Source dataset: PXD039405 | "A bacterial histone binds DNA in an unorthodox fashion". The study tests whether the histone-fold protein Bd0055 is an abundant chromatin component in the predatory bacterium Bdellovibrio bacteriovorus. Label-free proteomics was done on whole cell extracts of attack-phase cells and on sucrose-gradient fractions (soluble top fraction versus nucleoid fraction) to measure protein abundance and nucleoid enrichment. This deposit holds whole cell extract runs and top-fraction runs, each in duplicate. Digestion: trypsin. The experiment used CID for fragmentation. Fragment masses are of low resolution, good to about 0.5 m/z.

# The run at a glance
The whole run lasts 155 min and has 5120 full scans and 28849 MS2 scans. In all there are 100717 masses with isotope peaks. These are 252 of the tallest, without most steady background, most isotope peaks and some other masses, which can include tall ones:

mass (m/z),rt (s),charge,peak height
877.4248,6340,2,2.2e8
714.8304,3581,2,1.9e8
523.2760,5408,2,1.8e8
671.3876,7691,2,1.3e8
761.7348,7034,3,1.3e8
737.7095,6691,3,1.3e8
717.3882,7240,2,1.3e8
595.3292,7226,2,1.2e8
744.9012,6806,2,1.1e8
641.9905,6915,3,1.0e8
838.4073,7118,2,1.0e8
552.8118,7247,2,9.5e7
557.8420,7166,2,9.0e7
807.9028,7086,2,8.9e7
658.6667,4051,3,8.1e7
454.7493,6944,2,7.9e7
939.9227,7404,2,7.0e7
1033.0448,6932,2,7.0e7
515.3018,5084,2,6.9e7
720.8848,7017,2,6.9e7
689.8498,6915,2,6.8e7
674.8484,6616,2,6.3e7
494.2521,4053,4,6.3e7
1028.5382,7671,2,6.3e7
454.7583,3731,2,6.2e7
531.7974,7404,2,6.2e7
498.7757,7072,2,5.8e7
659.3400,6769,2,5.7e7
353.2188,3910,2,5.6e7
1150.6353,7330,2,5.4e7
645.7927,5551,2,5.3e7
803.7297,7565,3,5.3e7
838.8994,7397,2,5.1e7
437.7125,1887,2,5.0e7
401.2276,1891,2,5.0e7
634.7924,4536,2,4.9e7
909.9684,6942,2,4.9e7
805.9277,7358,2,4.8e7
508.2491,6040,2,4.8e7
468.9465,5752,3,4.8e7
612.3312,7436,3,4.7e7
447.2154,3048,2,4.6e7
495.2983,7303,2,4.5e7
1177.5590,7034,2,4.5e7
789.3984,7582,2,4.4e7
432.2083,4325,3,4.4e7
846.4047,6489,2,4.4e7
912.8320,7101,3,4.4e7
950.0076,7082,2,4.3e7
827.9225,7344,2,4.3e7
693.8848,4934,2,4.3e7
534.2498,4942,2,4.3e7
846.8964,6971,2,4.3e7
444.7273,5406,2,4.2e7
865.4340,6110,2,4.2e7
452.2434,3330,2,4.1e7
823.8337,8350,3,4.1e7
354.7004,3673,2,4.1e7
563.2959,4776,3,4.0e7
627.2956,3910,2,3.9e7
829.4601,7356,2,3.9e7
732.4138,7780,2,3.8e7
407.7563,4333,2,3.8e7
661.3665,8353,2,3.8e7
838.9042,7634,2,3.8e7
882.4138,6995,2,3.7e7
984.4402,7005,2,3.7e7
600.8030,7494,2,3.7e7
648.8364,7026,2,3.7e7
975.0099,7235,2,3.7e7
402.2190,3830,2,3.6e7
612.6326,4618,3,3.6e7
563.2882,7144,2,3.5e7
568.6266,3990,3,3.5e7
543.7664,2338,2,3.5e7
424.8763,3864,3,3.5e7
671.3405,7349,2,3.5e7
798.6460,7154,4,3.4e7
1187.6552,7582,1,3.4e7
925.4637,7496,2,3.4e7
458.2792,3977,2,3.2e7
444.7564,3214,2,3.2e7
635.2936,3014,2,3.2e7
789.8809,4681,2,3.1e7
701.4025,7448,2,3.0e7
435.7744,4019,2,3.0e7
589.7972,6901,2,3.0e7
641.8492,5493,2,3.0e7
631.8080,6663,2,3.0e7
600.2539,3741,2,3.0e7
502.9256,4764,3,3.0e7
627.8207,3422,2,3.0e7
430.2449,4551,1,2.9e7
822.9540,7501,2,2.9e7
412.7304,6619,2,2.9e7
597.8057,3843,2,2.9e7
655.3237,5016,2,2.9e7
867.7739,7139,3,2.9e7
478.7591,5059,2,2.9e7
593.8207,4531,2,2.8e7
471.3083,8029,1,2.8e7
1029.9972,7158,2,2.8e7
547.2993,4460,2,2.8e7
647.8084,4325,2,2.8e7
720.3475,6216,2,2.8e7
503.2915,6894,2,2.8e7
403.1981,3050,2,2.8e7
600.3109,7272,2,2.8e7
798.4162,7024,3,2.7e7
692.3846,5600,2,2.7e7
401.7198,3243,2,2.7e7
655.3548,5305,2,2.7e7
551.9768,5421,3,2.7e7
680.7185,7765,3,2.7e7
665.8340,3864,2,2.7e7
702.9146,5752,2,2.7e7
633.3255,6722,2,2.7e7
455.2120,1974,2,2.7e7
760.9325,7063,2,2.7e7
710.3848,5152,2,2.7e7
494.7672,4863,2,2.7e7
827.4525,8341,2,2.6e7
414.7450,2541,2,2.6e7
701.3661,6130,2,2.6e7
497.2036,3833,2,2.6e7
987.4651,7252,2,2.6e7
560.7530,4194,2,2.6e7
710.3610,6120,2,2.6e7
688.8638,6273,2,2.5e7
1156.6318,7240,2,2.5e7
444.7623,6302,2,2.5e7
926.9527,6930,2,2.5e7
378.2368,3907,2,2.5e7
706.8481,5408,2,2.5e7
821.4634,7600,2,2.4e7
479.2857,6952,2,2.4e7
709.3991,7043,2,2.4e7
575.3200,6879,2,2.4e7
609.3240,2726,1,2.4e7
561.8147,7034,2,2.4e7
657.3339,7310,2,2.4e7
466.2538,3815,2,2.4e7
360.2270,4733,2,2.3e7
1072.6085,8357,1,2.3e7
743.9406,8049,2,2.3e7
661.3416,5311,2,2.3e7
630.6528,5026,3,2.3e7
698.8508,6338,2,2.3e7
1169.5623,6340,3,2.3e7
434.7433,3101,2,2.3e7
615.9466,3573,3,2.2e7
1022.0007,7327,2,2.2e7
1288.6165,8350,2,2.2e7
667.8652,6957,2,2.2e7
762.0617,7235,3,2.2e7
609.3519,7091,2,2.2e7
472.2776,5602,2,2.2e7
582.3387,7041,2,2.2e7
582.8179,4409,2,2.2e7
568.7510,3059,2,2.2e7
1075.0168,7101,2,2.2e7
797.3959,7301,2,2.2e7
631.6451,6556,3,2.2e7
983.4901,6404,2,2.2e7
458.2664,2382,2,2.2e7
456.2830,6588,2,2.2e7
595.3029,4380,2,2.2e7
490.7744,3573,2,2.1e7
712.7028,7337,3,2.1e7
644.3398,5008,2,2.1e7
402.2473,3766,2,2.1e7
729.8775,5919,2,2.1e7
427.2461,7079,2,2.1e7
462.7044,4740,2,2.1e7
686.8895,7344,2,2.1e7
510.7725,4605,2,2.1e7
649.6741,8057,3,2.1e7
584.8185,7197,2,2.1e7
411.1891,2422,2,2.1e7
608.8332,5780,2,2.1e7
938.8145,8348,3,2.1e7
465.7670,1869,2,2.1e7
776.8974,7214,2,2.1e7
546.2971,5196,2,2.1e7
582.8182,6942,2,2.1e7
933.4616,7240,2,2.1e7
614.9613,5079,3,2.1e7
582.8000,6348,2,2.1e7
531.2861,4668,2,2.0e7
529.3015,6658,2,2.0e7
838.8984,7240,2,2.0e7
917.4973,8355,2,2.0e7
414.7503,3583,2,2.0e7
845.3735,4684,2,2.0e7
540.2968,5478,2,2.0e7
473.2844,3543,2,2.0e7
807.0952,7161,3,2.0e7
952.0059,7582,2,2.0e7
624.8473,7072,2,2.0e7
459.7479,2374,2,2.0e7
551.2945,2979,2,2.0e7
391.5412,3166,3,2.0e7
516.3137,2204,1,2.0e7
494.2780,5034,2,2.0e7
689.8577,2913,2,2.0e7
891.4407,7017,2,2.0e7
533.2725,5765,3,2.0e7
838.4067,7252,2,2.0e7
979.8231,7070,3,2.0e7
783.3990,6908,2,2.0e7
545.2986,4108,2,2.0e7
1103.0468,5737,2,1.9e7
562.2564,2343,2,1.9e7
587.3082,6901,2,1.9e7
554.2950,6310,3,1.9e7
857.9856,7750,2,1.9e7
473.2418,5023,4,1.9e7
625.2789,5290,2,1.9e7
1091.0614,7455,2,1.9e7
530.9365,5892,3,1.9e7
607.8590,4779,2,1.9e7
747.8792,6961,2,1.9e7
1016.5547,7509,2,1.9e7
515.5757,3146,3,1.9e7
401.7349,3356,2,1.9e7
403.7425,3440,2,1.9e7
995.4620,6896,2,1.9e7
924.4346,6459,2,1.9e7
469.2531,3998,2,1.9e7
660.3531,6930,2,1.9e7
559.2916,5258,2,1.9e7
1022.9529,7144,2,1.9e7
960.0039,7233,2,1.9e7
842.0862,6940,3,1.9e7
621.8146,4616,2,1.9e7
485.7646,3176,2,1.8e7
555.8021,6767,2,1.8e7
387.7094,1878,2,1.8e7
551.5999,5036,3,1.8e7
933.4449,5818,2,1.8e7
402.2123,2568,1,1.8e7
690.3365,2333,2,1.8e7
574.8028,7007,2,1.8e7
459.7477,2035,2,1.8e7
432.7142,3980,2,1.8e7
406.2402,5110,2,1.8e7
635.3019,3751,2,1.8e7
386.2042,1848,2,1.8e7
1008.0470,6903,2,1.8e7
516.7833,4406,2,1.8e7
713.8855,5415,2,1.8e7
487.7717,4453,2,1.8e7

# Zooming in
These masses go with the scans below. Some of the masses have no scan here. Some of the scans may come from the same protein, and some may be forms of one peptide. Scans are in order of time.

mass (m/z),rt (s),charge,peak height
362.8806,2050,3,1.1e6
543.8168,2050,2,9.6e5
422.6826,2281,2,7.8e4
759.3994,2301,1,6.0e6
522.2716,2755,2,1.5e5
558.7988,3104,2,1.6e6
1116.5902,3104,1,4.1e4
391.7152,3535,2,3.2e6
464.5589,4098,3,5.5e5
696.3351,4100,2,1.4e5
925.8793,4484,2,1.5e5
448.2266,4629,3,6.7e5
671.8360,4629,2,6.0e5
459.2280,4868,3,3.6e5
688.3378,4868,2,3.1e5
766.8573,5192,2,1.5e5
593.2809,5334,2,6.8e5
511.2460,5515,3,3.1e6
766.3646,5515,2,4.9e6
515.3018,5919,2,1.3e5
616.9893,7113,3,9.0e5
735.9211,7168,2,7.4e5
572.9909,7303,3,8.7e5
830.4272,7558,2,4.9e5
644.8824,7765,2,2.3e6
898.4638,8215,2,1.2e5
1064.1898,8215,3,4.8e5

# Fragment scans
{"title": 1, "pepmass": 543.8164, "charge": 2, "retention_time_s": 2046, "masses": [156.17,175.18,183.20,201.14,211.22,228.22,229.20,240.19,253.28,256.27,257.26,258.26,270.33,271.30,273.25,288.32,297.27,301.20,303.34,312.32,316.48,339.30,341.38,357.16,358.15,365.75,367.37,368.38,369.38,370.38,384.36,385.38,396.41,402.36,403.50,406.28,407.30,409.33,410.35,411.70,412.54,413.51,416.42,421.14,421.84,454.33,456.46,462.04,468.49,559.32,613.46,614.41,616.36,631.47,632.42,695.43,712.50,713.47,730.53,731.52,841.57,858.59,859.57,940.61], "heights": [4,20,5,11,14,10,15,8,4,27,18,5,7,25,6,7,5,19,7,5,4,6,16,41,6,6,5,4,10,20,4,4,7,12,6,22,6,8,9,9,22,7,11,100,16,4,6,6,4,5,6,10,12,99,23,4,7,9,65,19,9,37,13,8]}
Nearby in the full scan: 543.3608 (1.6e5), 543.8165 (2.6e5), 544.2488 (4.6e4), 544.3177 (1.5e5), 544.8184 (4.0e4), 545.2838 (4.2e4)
Peak labels:
mz,ion
303.34,y2 +RK
416.42,y3 +L
631.47,y5 +TN
730.53,y6 +V
365.75,y6++
858.59,y7 +Q
229.20,b2 +VE
357.16,b3 +Q
456.46,b4 +V
940.61,b8
613.46,y5-H2O
614.41,y5-NH3
712.50,y6-H2O
713.47,y6-NH3
841.57,y7-NH3
211.22,b2-H2O
339.30,b3-H2O
201.14,a2
358.15,b3 isotope
632.42,y5 isotope
731.52,y6 isotope
859.57,y7 isotope
What it could be: {"VEQVTNLRK": 0.99}
Protein: Large ribosomal subunit protein uL10 (rplJ, Q6MJ05)

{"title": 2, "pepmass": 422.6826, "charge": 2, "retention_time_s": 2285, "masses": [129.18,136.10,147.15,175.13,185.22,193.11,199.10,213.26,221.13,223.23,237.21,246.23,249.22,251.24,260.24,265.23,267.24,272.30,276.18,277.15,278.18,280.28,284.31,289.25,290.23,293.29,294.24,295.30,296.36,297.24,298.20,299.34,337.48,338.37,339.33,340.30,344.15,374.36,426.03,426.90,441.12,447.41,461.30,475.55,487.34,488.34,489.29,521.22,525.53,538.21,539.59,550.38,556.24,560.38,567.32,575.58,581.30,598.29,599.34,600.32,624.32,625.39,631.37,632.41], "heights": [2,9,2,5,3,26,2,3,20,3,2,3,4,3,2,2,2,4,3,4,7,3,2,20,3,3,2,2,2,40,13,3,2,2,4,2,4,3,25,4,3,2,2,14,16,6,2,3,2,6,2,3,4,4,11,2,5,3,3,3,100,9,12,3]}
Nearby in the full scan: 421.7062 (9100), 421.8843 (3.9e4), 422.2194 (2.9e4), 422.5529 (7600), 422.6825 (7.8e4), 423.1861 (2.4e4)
Peak labels:
mz,ion
175.13,y1 +R
289.25,y2 +N
567.32,y4 +YD
624.32,y5 +G
221.13,b2 +GY
278.18,b3 +G
441.12,b4 +Y
556.24,b5 +D
538.21,b5-H2O
193.11,a2
136.10,imm(Y)
625.39,y5 isotope
What it could be: {"GYGYDNR": 0.98}
Protein: Vitamin B12 transporter BtuB (btuB, P06129, Escherichia coli)

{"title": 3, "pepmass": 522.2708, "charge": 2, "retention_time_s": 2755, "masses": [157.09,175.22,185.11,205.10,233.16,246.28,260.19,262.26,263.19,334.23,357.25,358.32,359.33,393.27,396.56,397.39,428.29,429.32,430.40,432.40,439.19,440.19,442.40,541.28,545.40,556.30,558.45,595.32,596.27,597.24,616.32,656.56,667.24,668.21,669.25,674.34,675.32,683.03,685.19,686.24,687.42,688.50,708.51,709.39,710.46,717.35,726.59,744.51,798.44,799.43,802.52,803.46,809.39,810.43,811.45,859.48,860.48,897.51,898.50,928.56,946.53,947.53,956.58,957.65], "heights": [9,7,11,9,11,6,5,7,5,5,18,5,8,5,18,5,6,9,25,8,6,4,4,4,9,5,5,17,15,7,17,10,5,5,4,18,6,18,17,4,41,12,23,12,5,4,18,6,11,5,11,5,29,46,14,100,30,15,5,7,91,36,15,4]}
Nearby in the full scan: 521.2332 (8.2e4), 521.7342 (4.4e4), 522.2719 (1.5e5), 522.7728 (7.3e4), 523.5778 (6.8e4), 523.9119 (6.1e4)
Peak labels:
mz,ion
246.28,y2 +VK
359.33,y3 +L
616.32,y5 +QE
687.42,y6 +A
802.52,y7 +D
859.48,y8 +G
430.40,y8++
946.53,y9 +S
185.11,b2 +PS
357.25,b4 +GD
428.29,b5 +A
556.30,b6 +Q
685.19,b7 +E
798.44,b8 +L
897.51,b9 +V
928.56,y9-H2O
667.24,b7-H2O
668.21,b7-NH3
157.09,a2
358.32,b4 isotope
686.24,b7 isotope
688.50,y6 isotope
799.43,b8 isotope
803.46,y7 isotope
860.48,y8 isotope
898.50,b9 isotope
947.53,y9 isotope
What it could be: {"PSGDAQELVK": 0.99}
Protein: Protein-P-II uridylyltransferase (glnD, Q6MLQ2)

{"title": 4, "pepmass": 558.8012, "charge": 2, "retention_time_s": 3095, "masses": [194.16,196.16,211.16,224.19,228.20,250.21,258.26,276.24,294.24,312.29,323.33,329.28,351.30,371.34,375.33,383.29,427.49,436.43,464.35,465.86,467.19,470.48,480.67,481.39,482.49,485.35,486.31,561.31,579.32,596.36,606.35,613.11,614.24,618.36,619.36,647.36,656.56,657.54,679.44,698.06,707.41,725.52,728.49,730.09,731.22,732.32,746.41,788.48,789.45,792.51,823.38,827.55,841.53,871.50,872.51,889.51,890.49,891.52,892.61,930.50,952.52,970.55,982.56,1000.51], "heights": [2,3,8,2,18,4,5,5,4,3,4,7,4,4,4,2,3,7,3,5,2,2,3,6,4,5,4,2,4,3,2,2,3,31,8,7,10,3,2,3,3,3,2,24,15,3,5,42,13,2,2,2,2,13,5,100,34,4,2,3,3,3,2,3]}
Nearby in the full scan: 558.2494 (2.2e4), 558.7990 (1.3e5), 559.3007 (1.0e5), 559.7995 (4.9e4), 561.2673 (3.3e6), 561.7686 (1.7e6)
Peak labels:
mz,ion
276.24,y2 +EK
375.33,y3 +V
618.36,y5 +DQ
788.48,y7 +GI
889.51,y8 +T
228.20,b2 +VQ
329.28,b3 +T
841.53,b8
970.55,b9 +E
258.26,y2-H2O
485.35,y4-H2O
871.50,y8-H2O
1000.51,y9-NH3
211.16,b2-NH3
312.29,b3-NH3
481.39,b5-H2O
596.36,b6-H2O
952.52,b9-H2O
619.36,y5 isotope
789.45,y7 isotope
890.49,y8 isotope
What it could be: {"VQTGIDQVEK": 0.99}
Protein: Flagellar assembly protein FliH (fliH, Q6MHY2)

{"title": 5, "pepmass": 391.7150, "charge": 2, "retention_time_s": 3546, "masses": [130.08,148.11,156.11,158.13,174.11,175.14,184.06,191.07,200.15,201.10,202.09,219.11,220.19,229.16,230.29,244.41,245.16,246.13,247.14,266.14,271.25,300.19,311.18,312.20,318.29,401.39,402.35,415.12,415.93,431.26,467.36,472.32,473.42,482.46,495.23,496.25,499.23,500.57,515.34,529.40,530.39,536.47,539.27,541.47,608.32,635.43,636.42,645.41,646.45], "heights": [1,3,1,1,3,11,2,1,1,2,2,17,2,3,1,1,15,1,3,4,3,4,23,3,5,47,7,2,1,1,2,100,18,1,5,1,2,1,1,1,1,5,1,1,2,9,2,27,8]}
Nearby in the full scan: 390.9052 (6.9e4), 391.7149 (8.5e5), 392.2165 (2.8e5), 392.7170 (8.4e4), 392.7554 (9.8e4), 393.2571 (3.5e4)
Peak labels: nothing assigned
What it could be: none found

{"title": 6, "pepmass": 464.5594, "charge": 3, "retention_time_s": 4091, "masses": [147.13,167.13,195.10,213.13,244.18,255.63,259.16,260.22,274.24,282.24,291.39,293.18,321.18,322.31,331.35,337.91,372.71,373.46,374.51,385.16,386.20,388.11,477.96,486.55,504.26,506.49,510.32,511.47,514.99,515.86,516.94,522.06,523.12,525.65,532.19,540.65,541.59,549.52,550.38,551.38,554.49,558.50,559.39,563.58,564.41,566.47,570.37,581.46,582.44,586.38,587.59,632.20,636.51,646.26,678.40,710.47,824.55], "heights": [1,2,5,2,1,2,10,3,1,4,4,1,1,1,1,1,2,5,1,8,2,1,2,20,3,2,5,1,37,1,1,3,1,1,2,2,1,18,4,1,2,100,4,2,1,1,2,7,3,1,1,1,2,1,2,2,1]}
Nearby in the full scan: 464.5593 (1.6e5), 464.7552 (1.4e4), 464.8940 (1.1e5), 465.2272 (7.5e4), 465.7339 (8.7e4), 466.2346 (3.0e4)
Peak labels:
mz,ion
373.46,y3 +LLK
581.46,y5 +AH
291.39,y5++
486.55,y8++ +FNE
514.99,y9++ +G
558.50,y10++ +S
549.52,y10-H2O++
259.16,b2-H2O
374.51,y3 isotope
582.44,y5 isotope
What it could be: {"EM[Oxidation]SGFNEAHLLK": 0.99}
Protein: Flagellar assembly protein FliH (fliH, Q6MHY2)

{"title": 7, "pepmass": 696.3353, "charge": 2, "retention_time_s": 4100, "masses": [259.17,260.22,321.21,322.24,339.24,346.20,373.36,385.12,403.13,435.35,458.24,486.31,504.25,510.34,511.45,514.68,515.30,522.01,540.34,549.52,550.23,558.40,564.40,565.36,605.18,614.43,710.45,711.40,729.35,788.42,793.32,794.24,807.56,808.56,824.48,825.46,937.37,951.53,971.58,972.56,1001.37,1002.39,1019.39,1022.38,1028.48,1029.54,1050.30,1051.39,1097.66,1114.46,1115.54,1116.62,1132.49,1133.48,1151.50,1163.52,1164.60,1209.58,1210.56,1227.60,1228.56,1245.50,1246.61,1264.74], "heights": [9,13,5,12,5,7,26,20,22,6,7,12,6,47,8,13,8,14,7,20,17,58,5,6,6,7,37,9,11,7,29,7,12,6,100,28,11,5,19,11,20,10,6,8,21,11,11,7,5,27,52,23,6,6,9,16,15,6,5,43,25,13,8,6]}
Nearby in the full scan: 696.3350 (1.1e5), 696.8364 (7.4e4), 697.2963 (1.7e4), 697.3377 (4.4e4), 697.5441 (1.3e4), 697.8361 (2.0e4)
Same neutral mass as scan 6, at another charge and at about the same time. Shared peaks include scan 6's y3, y8++ and y10++.
Peak labels:
mz,ion
260.22,y2 +LK
373.36,y3 +L
510.34,y4 +H
710.45,y6 +EA
824.48,y7 +N
971.58,y8 +F
486.31,y8++
1028.48,y9 +G
1115.54,y10 +S
558.40,y10++
1019.39,b9
1132.49,b10 +L
1245.50,b11 +L
564.40,y5-NH3
1097.66,y10-H2O
259.17,b2-H2O
346.20,b3-H2O
403.13,b4-H2O
550.23,b5-H2O
793.32,b7-H2O
1001.37,b9-H2O
1114.46,b10-H2O
1227.60,b11-H2O
540.34,a5
511.45,y4 isotope
711.40,y6 isotope
825.46,y7 isotope
972.56,y8 isotope
1029.54,y9 isotope
1116.62,y10 isotope
1133.48,b10 isotope
1246.61,b11 isotope
What it could be: {"EM[Oxidation]SGFNEAHLLK": 0.99}
Protein: Flagellar assembly protein FliH (fliH, Q6MHY2)

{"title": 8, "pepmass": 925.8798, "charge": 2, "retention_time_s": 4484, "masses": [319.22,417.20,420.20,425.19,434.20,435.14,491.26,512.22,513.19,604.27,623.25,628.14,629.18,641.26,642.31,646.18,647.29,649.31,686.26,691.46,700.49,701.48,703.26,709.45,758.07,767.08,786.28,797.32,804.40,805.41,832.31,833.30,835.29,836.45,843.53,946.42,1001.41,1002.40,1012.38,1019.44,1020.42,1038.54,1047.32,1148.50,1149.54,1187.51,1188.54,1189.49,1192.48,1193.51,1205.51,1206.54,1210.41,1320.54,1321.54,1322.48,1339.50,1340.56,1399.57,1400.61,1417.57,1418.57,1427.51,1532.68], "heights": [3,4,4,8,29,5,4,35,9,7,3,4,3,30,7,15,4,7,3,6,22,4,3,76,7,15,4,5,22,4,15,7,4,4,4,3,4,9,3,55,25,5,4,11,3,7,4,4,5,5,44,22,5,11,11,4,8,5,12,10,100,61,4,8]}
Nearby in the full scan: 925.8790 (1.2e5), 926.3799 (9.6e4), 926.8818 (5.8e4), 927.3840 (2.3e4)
Peak labels:
mz,ion
425.19,y3 +SYR
512.22,y4 +S
641.26,y5 +E
804.40,y6 +Y
1019.44,y8 +NT
1148.50,y9 +E
1205.51,y10 +G
1320.54,y11 +D
1417.57,y12 +P
709.45,y12++
1532.68,y13 +D
767.08,y13++
319.22,b3 +FGN
434.20,b4 +D
646.18,b6 +PD
703.26,b7 +G
832.31,b8 +E
946.42,b9 +N
1047.32,b10 +T
1210.41,b11 +Y
1339.50,b12 +E
623.25,y5-H2O
786.28,y6-H2O
1001.41,y8-H2O
1002.40,y8-NH3
1187.51,y10-H2O
1399.57,y12-H2O
700.49,y12-H2O++
417.20,b4-NH3
628.14,b6-H2O
686.26,b7-NH3
1192.48,b11-H2O
1321.54,b12-H2O
435.14,b4 isotope
642.31,y5 isotope
647.29,b6 isotope
805.41,y6 isotope
833.30,b8 isotope
1020.42,y8 isotope
1149.54,y9 isotope
1206.54,y10 isotope
1340.56,b12 isotope
1418.57,y12 isotope
What it could be: {"FGNDPDGENTYESSYR": 0.99}
Protein: Peptidase C1A papain C-terminal domain-containing protein (Bd3474, Q6MHR6)

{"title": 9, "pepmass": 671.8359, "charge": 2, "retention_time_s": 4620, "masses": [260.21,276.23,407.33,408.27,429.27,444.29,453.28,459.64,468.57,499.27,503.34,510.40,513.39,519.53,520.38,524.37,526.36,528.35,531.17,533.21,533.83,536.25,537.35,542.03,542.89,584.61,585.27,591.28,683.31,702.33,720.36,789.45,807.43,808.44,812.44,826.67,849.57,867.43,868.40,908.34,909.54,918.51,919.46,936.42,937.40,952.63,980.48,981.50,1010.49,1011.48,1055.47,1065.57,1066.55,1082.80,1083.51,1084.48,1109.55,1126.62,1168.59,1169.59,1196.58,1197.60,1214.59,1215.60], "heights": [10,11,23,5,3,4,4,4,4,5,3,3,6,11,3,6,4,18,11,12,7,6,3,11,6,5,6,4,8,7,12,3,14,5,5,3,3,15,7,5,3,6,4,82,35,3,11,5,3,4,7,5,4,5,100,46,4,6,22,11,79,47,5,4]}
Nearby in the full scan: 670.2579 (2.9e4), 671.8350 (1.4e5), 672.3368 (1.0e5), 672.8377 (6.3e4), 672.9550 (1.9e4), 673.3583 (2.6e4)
Peak labels:
mz,ion
260.21,y2 +IK
407.33,y3 +F
536.25,y4 +E
683.31,y5 +F
812.44,y6 +E
1126.62,y9 +TGR
531.17,b5
807.43,b7 +EF
936.42,b8 +E
1083.51,b9 +F
1196.58,b10 +I
1109.55,y9-NH3
789.45,b7-H2O
918.51,b8-H2O
1065.57,b9-H2O
533.21,b9-H2O++
1055.47,a9
1168.59,a10
408.27,y3 isotope
808.44,b7 isotope
937.40,b8 isotope
1084.48,b9 isotope
1197.60,b10 isotope
What it could be: {"SETGREFEFIK": 0.99}
Protein: Flagellar assembly protein FliH (fliH, Q6MHY2)

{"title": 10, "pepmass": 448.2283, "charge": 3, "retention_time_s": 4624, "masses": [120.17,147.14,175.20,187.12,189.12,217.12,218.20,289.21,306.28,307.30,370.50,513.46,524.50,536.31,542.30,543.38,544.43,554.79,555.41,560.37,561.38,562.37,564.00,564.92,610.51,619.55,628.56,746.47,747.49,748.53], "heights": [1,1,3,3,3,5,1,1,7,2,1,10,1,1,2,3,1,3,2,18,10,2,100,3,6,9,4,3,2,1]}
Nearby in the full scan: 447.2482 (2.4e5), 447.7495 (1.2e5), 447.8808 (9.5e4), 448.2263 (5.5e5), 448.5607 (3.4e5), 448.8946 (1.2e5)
Peak labels:
mz,ion
513.46,y8++
564.00,y9++ +T
628.56,y10++ +E
217.12,b2 +SE
542.30,b9++
554.79,y9-H2O++
619.55,y10-H2O++
189.12,a2
What it could be: {"SETGREFEFIK": 0.99}
Protein: Flagellar assembly protein FliH (fliH, Q6MHY2)

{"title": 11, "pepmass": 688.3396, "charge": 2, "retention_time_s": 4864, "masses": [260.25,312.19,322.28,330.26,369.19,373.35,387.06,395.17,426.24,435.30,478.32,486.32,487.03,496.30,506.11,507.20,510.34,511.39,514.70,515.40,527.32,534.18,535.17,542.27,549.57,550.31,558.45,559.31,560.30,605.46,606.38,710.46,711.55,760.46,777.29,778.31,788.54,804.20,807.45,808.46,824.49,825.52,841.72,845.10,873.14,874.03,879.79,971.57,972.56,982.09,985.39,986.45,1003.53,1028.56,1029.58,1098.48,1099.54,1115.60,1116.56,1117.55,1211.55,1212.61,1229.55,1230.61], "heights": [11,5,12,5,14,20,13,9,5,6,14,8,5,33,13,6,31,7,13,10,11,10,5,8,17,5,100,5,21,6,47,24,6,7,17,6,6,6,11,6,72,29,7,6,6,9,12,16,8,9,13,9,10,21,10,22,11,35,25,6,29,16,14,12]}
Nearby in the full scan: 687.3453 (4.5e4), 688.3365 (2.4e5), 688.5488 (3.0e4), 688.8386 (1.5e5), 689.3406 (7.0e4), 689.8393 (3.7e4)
Relative to scan 7, the neutral mass is about 15.99 Da lighter. Shared peaks include scan 7's y4, y6, y7, y8, y8++, y9, y10 and y10++. Shifted by that mass: that scan's b9 to 1003.53, b11 to 1229.55.
Peak labels:
mz,ion
260.25,y2 +LK
373.35,y3 +L
510.34,y4 +H
710.46,y6 +EA
824.49,y7 +N
971.57,y8 +F
486.32,y8++
1028.56,y9 +G
1115.60,y10 +S
558.45,y10++
1003.53,b9
1229.55,b11 +LL
807.45,y7-NH3
330.26,b3-H2O
387.06,b4-H2O
534.18,b5-H2O
777.29,b7-H2O
985.39,b9-H2O
1098.48,b10-H2O
1211.55,b11-H2O
606.38,b11-H2O++
511.39,y4 isotope
711.55,y6 isotope
808.46,y7-NH3 isotope
825.52,y7 isotope
972.56,y8 isotope
986.45,b9-H2O isotope
1029.58,y9 isotope
1099.54,b10-H2O isotope
1212.61,b11-H2O isotope
1230.61,b11 isotope
What it could be: {"EMSGFNEAHLLK": 0.99}
Protein: Flagellar assembly protein FliH (fliH, Q6MHY2)

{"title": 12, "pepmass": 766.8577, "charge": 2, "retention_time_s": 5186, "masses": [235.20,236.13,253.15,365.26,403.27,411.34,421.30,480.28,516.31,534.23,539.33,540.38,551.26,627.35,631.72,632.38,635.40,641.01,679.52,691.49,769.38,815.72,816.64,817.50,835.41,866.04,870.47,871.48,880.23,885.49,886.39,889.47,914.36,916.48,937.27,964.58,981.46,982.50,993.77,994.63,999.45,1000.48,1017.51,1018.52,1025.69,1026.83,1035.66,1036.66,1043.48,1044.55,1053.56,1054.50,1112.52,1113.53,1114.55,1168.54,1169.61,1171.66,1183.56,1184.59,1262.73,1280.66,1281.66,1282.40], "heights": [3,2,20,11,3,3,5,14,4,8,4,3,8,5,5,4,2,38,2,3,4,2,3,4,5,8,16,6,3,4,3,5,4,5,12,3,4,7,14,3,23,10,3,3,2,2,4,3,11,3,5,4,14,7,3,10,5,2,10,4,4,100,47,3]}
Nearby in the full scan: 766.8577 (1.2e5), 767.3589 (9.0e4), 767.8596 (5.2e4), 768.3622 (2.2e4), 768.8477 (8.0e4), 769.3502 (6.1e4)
Peak labels:
mz,ion
365.26,y3 +SMK
480.28,y4 +N[Deamidated]
551.26,y5 +A
769.38,y7 +AF
870.47,y8 +T
999.45,y9 +E
1112.52,y10 +I
1183.56,y11 +A
1280.66,y12 +P
641.01,y12++
253.15,b2 +DH
421.30,b4 +PA
835.41,b8
1053.56,b10 +FA
1168.54,b11 +N[Deamidated]
981.46,y9-H2O
1262.73,y12-H2O
235.20,b2-H2O
403.27,b4-H2O
516.31,b5-H2O
817.50,b8-H2O
964.58,b9-H2O
635.40,a6
534.23,b5 or y5-NH3
871.48,y8 isotope
1000.48,y9 isotope
1054.50,b10 isotope
1113.53,y10 isotope
1169.61,b11 isotope
1184.59,y11 isotope
1281.66,y12 isotope
What it could be: {"DHPAIETAFAN[Deamidated]SMK": 0.99}
Protein: Large ribosomal subunit protein uL10 (rplJ, Q6MJ05)

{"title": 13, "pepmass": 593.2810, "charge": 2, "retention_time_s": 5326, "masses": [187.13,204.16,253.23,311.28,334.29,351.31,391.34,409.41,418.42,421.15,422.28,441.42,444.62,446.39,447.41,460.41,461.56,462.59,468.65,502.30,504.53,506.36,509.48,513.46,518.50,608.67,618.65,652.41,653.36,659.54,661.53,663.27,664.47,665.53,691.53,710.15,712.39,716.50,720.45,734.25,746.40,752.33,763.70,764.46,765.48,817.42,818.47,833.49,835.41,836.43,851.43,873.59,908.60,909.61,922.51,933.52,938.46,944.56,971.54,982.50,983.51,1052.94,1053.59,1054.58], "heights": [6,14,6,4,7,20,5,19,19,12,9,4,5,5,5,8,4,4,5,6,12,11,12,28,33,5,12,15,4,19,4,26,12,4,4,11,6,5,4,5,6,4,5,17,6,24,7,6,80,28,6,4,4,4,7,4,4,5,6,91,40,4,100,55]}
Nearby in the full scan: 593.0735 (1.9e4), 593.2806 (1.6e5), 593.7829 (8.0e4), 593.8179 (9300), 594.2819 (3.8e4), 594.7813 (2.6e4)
Relative to scan 12, the neutral mass is about 347.15 Da lighter. Shared peaks include that scan's b2, b4, b8 and b10. Shifted by that mass: that scan's y5 to 204.16 (y2 here), y7 to 422.28 (y4 here), y9 to 652.41 (y6 here), y11 to 836.43 (y8 here), y12 to 933.52 (y9 here).
Peak labels:
mz,ion
204.16,y2 +AN
351.31,y3 +F
422.28,y4 +A
652.41,y6 +ET
836.43,y8 +AI
933.52,y9 +P
253.23,b2 +DH
421.15,b4 +PA
663.27,b6 +IE
764.46,b7 +T
835.41,b8 +A
418.42,b8++
982.50,b9 +F
1053.59,b10 +A
187.13,y2-NH3
334.29,y3-NH3
746.40,b7-H2O
817.42,b8-H2O
518.50,b10-H2O++
506.36,a5 or y5-NH3
653.36,y6 isotope
983.51,b9 isotope
1054.58,b10 isotope
What it could be: {"DHPAIETAFAN": 0.99}
Protein: Large ribosomal subunit protein uL10 (rplJ, Q6MJ05)

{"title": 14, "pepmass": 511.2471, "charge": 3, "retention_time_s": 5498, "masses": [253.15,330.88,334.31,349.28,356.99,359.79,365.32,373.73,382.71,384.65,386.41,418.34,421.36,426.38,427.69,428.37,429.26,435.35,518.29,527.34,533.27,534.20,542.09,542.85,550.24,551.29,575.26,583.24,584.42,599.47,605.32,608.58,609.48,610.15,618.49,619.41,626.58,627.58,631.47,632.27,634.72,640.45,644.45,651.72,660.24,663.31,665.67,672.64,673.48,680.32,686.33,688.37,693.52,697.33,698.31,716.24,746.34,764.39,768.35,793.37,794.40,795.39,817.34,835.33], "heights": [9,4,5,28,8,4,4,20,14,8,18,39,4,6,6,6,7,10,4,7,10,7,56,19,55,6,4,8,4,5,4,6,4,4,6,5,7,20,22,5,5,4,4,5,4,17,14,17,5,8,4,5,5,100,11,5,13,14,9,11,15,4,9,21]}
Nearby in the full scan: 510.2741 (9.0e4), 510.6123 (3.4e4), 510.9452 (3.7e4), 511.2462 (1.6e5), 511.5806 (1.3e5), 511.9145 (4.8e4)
Relative to scan 12, the neutral mass is about 0.98 Da lighter. Shared peaks include scan 12's b2, b8 and y3.
Peak labels:
mz,ion
365.32,y3 +SMK
550.24,y5 +AN
697.33,y6 +F
349.28,y6++
768.35,y7 +A
384.65,y7++
435.35,y8++ +T
640.45,y12++
253.15,b2 +DH
663.31,b6
764.39,b7 +T
382.71,b7++
835.33,b8 +A
418.34,b8++
527.34,b10++ +FA
533.27,y5-NH3
680.32,y6-NH3
631.47,y12-H2O++
746.34,b7-H2O
373.73,b7-H2O++
817.34,b8-H2O
551.29,y5 isotope
698.31,y6 isotope
What it could be: {"DHPAIETAFANSMK": 0.99}
Protein: Large ribosomal subunit protein uL10 (rplJ, Q6MJ05)

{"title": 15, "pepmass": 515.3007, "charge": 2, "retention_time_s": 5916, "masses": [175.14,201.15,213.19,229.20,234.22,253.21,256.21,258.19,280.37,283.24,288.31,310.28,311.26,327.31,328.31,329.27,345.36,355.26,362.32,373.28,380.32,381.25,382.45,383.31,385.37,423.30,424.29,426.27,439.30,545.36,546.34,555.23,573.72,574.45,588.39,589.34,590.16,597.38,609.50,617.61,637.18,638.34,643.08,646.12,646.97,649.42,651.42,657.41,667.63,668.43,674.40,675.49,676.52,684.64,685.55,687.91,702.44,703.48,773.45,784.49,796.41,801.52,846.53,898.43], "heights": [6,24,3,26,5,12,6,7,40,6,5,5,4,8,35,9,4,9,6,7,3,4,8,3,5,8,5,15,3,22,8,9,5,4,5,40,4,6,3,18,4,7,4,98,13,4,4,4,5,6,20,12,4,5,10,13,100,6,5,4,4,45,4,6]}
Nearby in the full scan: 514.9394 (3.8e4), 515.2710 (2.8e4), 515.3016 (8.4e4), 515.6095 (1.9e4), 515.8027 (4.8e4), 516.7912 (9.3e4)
Peak labels:
mz,ion
234.22,y2 +SK
362.32,y3 +Q
589.34,y5 +NL
702.44,y6 +L
801.52,y7 +V
229.20,b2 +DL
328.31,b3 +V
555.23,b5 +LN
668.43,b6 +L
796.41,b7 +Q
784.49,y7-NH3
310.28,b3-H2O
423.30,b4-H2O
651.42,b6-NH3
201.15,a2
590.16,y5 isotope
703.48,y6 isotope
What it could be: {"DLVLNLQSK": 0.99}
Protein: Protein-P-II uridylyltransferase (glnD, Q6MLQ2)

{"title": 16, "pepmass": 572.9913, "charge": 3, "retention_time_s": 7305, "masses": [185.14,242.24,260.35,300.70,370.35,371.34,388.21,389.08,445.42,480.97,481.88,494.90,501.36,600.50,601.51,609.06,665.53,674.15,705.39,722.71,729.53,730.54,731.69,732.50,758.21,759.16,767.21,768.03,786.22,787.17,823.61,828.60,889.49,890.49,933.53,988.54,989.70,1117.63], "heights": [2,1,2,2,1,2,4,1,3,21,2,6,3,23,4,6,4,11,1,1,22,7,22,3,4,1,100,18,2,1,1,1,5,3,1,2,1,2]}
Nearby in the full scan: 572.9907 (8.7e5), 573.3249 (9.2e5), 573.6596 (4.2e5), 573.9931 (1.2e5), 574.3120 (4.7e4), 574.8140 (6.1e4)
Peak labels:
mz,ion
501.36,y4
729.53,y6 +EV
828.60,y7 +V
674.15,y11++
731.69,y12++ +D
767.21,y13++ +A
185.14,b2 +AL
889.49,b8
445.42,b8++
988.54,b9 +V
494.90,b9++
1117.63,b10 +E
609.06,b11++ +V
786.22,b14++ +LQI
600.50,y5 or y10++
730.54,y6 isotope
890.49,b8 isotope
989.70,b9 isotope
What it could be: {"ALADFAK[Carbamidomethyl]DVEVLQIK": 0.65, "ALADFAKD[Carbamidomethyl]VEVLQIK": 0.05}
Protein: Large ribosomal subunit protein uL10 (rplJ, Q6MJ05), if the peptide is right

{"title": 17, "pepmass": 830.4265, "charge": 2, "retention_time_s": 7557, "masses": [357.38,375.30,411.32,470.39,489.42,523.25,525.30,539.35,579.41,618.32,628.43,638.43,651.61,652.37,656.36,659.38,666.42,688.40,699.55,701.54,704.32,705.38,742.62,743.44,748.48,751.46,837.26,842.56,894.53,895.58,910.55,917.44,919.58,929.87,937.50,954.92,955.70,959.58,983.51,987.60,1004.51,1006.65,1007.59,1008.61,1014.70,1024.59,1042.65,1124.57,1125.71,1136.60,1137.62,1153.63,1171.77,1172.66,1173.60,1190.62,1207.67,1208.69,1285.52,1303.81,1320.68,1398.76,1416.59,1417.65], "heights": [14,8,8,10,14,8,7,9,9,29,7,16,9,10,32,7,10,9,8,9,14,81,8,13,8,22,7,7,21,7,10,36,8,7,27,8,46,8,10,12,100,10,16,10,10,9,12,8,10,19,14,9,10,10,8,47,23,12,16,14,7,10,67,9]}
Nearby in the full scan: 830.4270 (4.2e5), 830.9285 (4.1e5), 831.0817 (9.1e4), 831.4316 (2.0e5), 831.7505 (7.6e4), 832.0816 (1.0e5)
Peak labels:
mz,ion
375.30,y3 +MPK
489.42,y4 +N
618.32,y5 +E
705.38,y6 +S
917.44,y8 +VL
1004.51,y9 +S
1190.62,y10 +W
1303.81,y11 +L
652.37,y11++
470.39,b4
656.36,b5 +W
743.44,b6 +S
842.56,b7 +V
955.70,b8 +L
1042.65,b9 +S
1171.77,b10 +E
1416.59,b12 +NM
688.40,y6-NH3
987.60,y9-NH3
1172.66,y10-H2O
638.43,b5-H2O
937.50,b8-H2O
1024.59,b9-H2O
1153.63,b10-H2O
1398.76,b12-H2O
628.43,a5
357.38,b3 or y3-H2O
1417.65,b12 isotope
What it could be: {"VEQLWSVLSENMPK": 0.99}
Protein: Flagellar assembly protein FliH (fliH, Q6MHY2)

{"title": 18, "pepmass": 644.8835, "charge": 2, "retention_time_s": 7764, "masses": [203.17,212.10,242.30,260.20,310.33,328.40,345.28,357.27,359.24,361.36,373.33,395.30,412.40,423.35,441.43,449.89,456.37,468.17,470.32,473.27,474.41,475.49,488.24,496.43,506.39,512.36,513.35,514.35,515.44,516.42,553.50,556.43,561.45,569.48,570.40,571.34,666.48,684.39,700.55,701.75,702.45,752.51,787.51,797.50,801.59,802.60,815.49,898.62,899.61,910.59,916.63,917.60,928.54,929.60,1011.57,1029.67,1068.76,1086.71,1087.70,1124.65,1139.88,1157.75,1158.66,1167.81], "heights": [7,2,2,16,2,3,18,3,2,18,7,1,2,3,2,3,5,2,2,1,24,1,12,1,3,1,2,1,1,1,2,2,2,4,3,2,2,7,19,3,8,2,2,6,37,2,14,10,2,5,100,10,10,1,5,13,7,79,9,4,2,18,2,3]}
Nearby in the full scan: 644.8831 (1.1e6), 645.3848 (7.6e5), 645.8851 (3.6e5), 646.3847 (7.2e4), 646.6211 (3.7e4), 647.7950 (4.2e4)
Peak labels:
mz,ion
361.36,y3 +TIK
474.41,y4 +L
700.55,y6 +LL
801.59,y7 +T
916.63,y8 +D
1029.67,y9 +L
1086.71,y10 +G
1157.75,y11 +A
203.17,b2 +MA
373.33,b4 +GL
488.24,b5 +D
702.45,b7 +TL
815.49,b8 +L
928.54,b9 +L
456.37,y4-H2O
569.48,y5-H2O
898.62,y8-H2O
449.89,y8-H2O++
506.39,y9-H2O++
1068.76,y10-H2O
684.39,b7-H2O
797.50,b8-H2O
910.59,b9-H2O
1011.57,b10-H2O
1124.65,b11-H2O
345.28,a4
260.20,b3 or y2
475.49,y4 isotope
701.75,y6 isotope
802.60,y7 isotope
917.60,y8 isotope
929.60,b9 isotope
1087.70,y10 isotope
1158.66,y11 isotope
What it could be: {"MAGLDTLLLTIK": 0.99}
Protein: Flagellar assembly protein FliH (fliH, Q6MHY2)

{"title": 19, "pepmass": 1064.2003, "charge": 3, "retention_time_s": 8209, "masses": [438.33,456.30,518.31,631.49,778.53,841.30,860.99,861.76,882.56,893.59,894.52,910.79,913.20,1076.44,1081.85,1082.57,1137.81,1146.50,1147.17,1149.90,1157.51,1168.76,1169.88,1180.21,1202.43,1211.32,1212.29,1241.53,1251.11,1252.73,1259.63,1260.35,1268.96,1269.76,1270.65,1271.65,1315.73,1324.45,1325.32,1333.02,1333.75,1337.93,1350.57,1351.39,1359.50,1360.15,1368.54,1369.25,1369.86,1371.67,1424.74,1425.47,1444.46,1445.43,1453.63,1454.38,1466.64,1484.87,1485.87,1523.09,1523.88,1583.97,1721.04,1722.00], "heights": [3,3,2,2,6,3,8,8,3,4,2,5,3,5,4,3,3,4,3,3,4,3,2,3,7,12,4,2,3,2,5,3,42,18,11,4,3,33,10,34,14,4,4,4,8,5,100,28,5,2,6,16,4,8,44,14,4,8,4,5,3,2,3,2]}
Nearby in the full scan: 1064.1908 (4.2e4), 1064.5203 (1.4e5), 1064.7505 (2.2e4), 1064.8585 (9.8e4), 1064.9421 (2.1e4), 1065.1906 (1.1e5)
Peak labels:
mz,ion
518.31,y4
631.49,y5 +L
778.53,y6 +F
893.59,y7 +D
1168.76,y9 +QF
1484.87,y12 +SQT
1583.97,y13 +V
1721.04,y14 +H
860.99,y14++
910.79,y15++ +V
1211.32,y20++
1268.96,y21++ +D
1333.02,y22++ +Q
1368.54,y23++ +A
1424.74,y24++ +L
1453.63,y25++ +G
456.30,b5
1157.51,b11
1371.67,b13 +IT
1149.90,b21++
1523.09,b27++
438.33,b5-H2O
882.56,b9-NH3
894.52,y7 isotope
1169.88,y9 isotope
1485.87,y12 isotope
1722.00,y14 isotope
What it could be: {"DAVGLAQDEEEITVHVSQTQFDFLEELK": 0.90}
Protein: Flagellar assembly protein FliH (fliH, Q6MHY2)

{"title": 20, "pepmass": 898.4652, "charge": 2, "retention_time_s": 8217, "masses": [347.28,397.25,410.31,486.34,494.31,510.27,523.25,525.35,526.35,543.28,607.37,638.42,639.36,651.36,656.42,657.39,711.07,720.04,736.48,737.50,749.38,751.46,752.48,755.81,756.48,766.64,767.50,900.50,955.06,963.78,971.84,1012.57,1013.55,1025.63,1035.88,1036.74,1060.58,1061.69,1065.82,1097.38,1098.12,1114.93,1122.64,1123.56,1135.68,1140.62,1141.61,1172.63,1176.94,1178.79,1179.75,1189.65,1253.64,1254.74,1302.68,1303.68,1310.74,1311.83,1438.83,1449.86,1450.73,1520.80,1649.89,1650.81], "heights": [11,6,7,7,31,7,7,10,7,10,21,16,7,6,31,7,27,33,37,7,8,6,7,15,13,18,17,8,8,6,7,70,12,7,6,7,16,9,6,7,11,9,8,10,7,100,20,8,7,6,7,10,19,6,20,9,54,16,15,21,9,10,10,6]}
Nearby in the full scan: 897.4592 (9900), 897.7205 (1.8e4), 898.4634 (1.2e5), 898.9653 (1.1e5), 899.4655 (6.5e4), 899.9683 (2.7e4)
Peak labels:
mz,ion
347.28,y3 +AEK
494.31,y4 +F
607.37,y5 +L
736.48,y6 +E
1012.57,y8 +IY
1140.62,y9 +Q
1253.64,y10 +L
1310.74,y11 +G
1438.83,y12 +Q
720.04,y12++
486.34,b4
543.28,b5 +G
656.42,b6 +L
1060.58,b9 +QIY
1189.65,b10 +E
1302.68,b11 +L
1449.86,b12 +F
1520.80,b13 +A
1649.89,b14 +E
1122.64,y9-H2O
1123.56,y9-NH3
711.07,y12-H2O++
525.35,b5-H2O
638.42,b6-H2O
1172.63,b10-NH3
756.48,a7
657.39,b6 isotope
737.50,y6 isotope
1013.55,y8 isotope
1061.69,b9 isotope
1141.61,y9 isotope
1254.74,y10 isotope
1303.68,b11 isotope
1311.83,y11 isotope
1450.73,b12 isotope
1650.81,b14 isotope
What it could be: {"DLEQGLQIYELFAEK": 0.99}
Protein: Protein-P-II uridylyltransferase (glnD, Q6MLQ2)

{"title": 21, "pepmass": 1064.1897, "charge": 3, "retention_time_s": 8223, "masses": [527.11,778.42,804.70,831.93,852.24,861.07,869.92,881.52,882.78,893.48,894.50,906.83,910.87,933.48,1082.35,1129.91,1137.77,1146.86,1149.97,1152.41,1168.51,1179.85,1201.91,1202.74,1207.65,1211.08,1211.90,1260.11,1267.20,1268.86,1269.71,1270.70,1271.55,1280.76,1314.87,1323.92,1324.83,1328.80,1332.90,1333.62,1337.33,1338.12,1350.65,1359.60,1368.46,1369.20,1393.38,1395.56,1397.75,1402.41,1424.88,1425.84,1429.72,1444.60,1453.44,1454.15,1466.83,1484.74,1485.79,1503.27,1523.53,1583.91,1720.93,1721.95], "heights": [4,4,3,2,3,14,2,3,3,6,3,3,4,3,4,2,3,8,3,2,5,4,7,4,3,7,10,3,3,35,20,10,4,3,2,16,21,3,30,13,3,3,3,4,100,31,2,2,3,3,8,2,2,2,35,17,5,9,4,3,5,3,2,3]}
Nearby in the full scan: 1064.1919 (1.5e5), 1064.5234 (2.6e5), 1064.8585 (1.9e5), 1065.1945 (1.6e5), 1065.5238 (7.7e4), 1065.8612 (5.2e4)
The same precursor as scan 19 and at about the same time. Recurring here: that scan's y14, y14++, y20++, y21++, y22++, y23++, y24++ and y25++.
Peak labels:
mz,ion
778.42,y6
893.48,y7 +D
1168.51,y9 +QF
1397.75,y11 +QT
1484.74,y12 +S
1583.91,y13 +V
1720.93,y14 +H
861.07,y14++
1211.08,y20++
1268.86,y21++ +D
1332.90,y22++ +Q
1368.46,y23++ +A
1424.88,y24++ +L
1453.44,y25++ +G
1280.76,b23++
1337.33,b24++ +L
1323.92,y22-H2O++
894.50,y7 isotope
1485.79,y12 isotope
1721.95,y14 isotope
What it could be: {"DAVGLAQDEEEITVHVSQTQFDFLEELK": 0.99}
Protein: Flagellar assembly protein FliH (fliH, Q6MHY2)

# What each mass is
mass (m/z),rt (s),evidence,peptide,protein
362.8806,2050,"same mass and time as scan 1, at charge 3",VEQVTNLRK,rplJ
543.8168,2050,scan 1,VEQVTNLRK,rplJ
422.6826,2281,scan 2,GYGYDNR,btuB
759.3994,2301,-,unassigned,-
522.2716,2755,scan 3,PSGDAQELVK,glnD
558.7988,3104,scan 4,VQTGIDQVEK,fliH
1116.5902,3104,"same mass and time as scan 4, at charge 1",VQTGIDQVEK,fliH
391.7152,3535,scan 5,unassigned,-
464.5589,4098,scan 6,EM[Oxidation]SGFNEAHLLK,fliH
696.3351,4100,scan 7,EM[Oxidation]SGFNEAHLLK,fliH
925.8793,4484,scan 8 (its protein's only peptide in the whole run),FGNDPDGENTYESSYR,Peptidase C1A papain C-terminal domain-containing protein (Q6MHR6) (rests on one peptide)
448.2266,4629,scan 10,SETGREFEFIK,fliH
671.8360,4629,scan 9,SETGREFEFIK,fliH
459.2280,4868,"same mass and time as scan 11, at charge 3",EMSGFNEAHLLK,fliH
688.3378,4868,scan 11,EMSGFNEAHLLK,fliH
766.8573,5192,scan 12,DHPAIETAFAN[Deamidated]SMK,rplJ
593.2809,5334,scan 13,DHPAIETAFAN,rplJ
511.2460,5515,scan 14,DHPAIETAFANSMK,rplJ
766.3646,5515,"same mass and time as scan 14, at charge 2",DHPAIETAFANSMK,rplJ
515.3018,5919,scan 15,DLVLNLQSK,glnD
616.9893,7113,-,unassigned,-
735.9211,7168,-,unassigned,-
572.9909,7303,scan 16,ALADFAK[Carbamidomethyl]DVEVLQIK (uncertain),"rplJ, if the peptide is right"
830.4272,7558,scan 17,VEQLWSVLSENMPK,fliH
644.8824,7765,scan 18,MAGLDTLLLTIK,fliH
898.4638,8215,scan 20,DLEQGLQIYELFAEK,glnD
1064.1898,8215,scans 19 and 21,DAVGLAQDEEEITVHVSQTQFDFLEELK,fliH

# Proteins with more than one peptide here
- Scans 1, 12, 13 and 14: 3 peptides of Large ribosomal subunit protein uL10 (rplJ, Q6MJ05). These scans cover residues 40-48 and 71-84 of its 182 residues. Scan 16 may belong here too.
- Scans 3, 15 and 20: 3 peptides of Protein-P-II uridylyltransferase (glnD, Q6MLQ2). These scans cover residues 196-210, 543-551 and 752-761 of its 769 residues.
- Scans 4, 6, 7, 9, 10, 11, 17, 18, 19 and 21: 6 peptides of Flagellar assembly protein FliH (fliH, Q6MHY2). These scans cover residues 58-67, 117-128, 133-144, 171-209 and 241-254 of its 261 residues.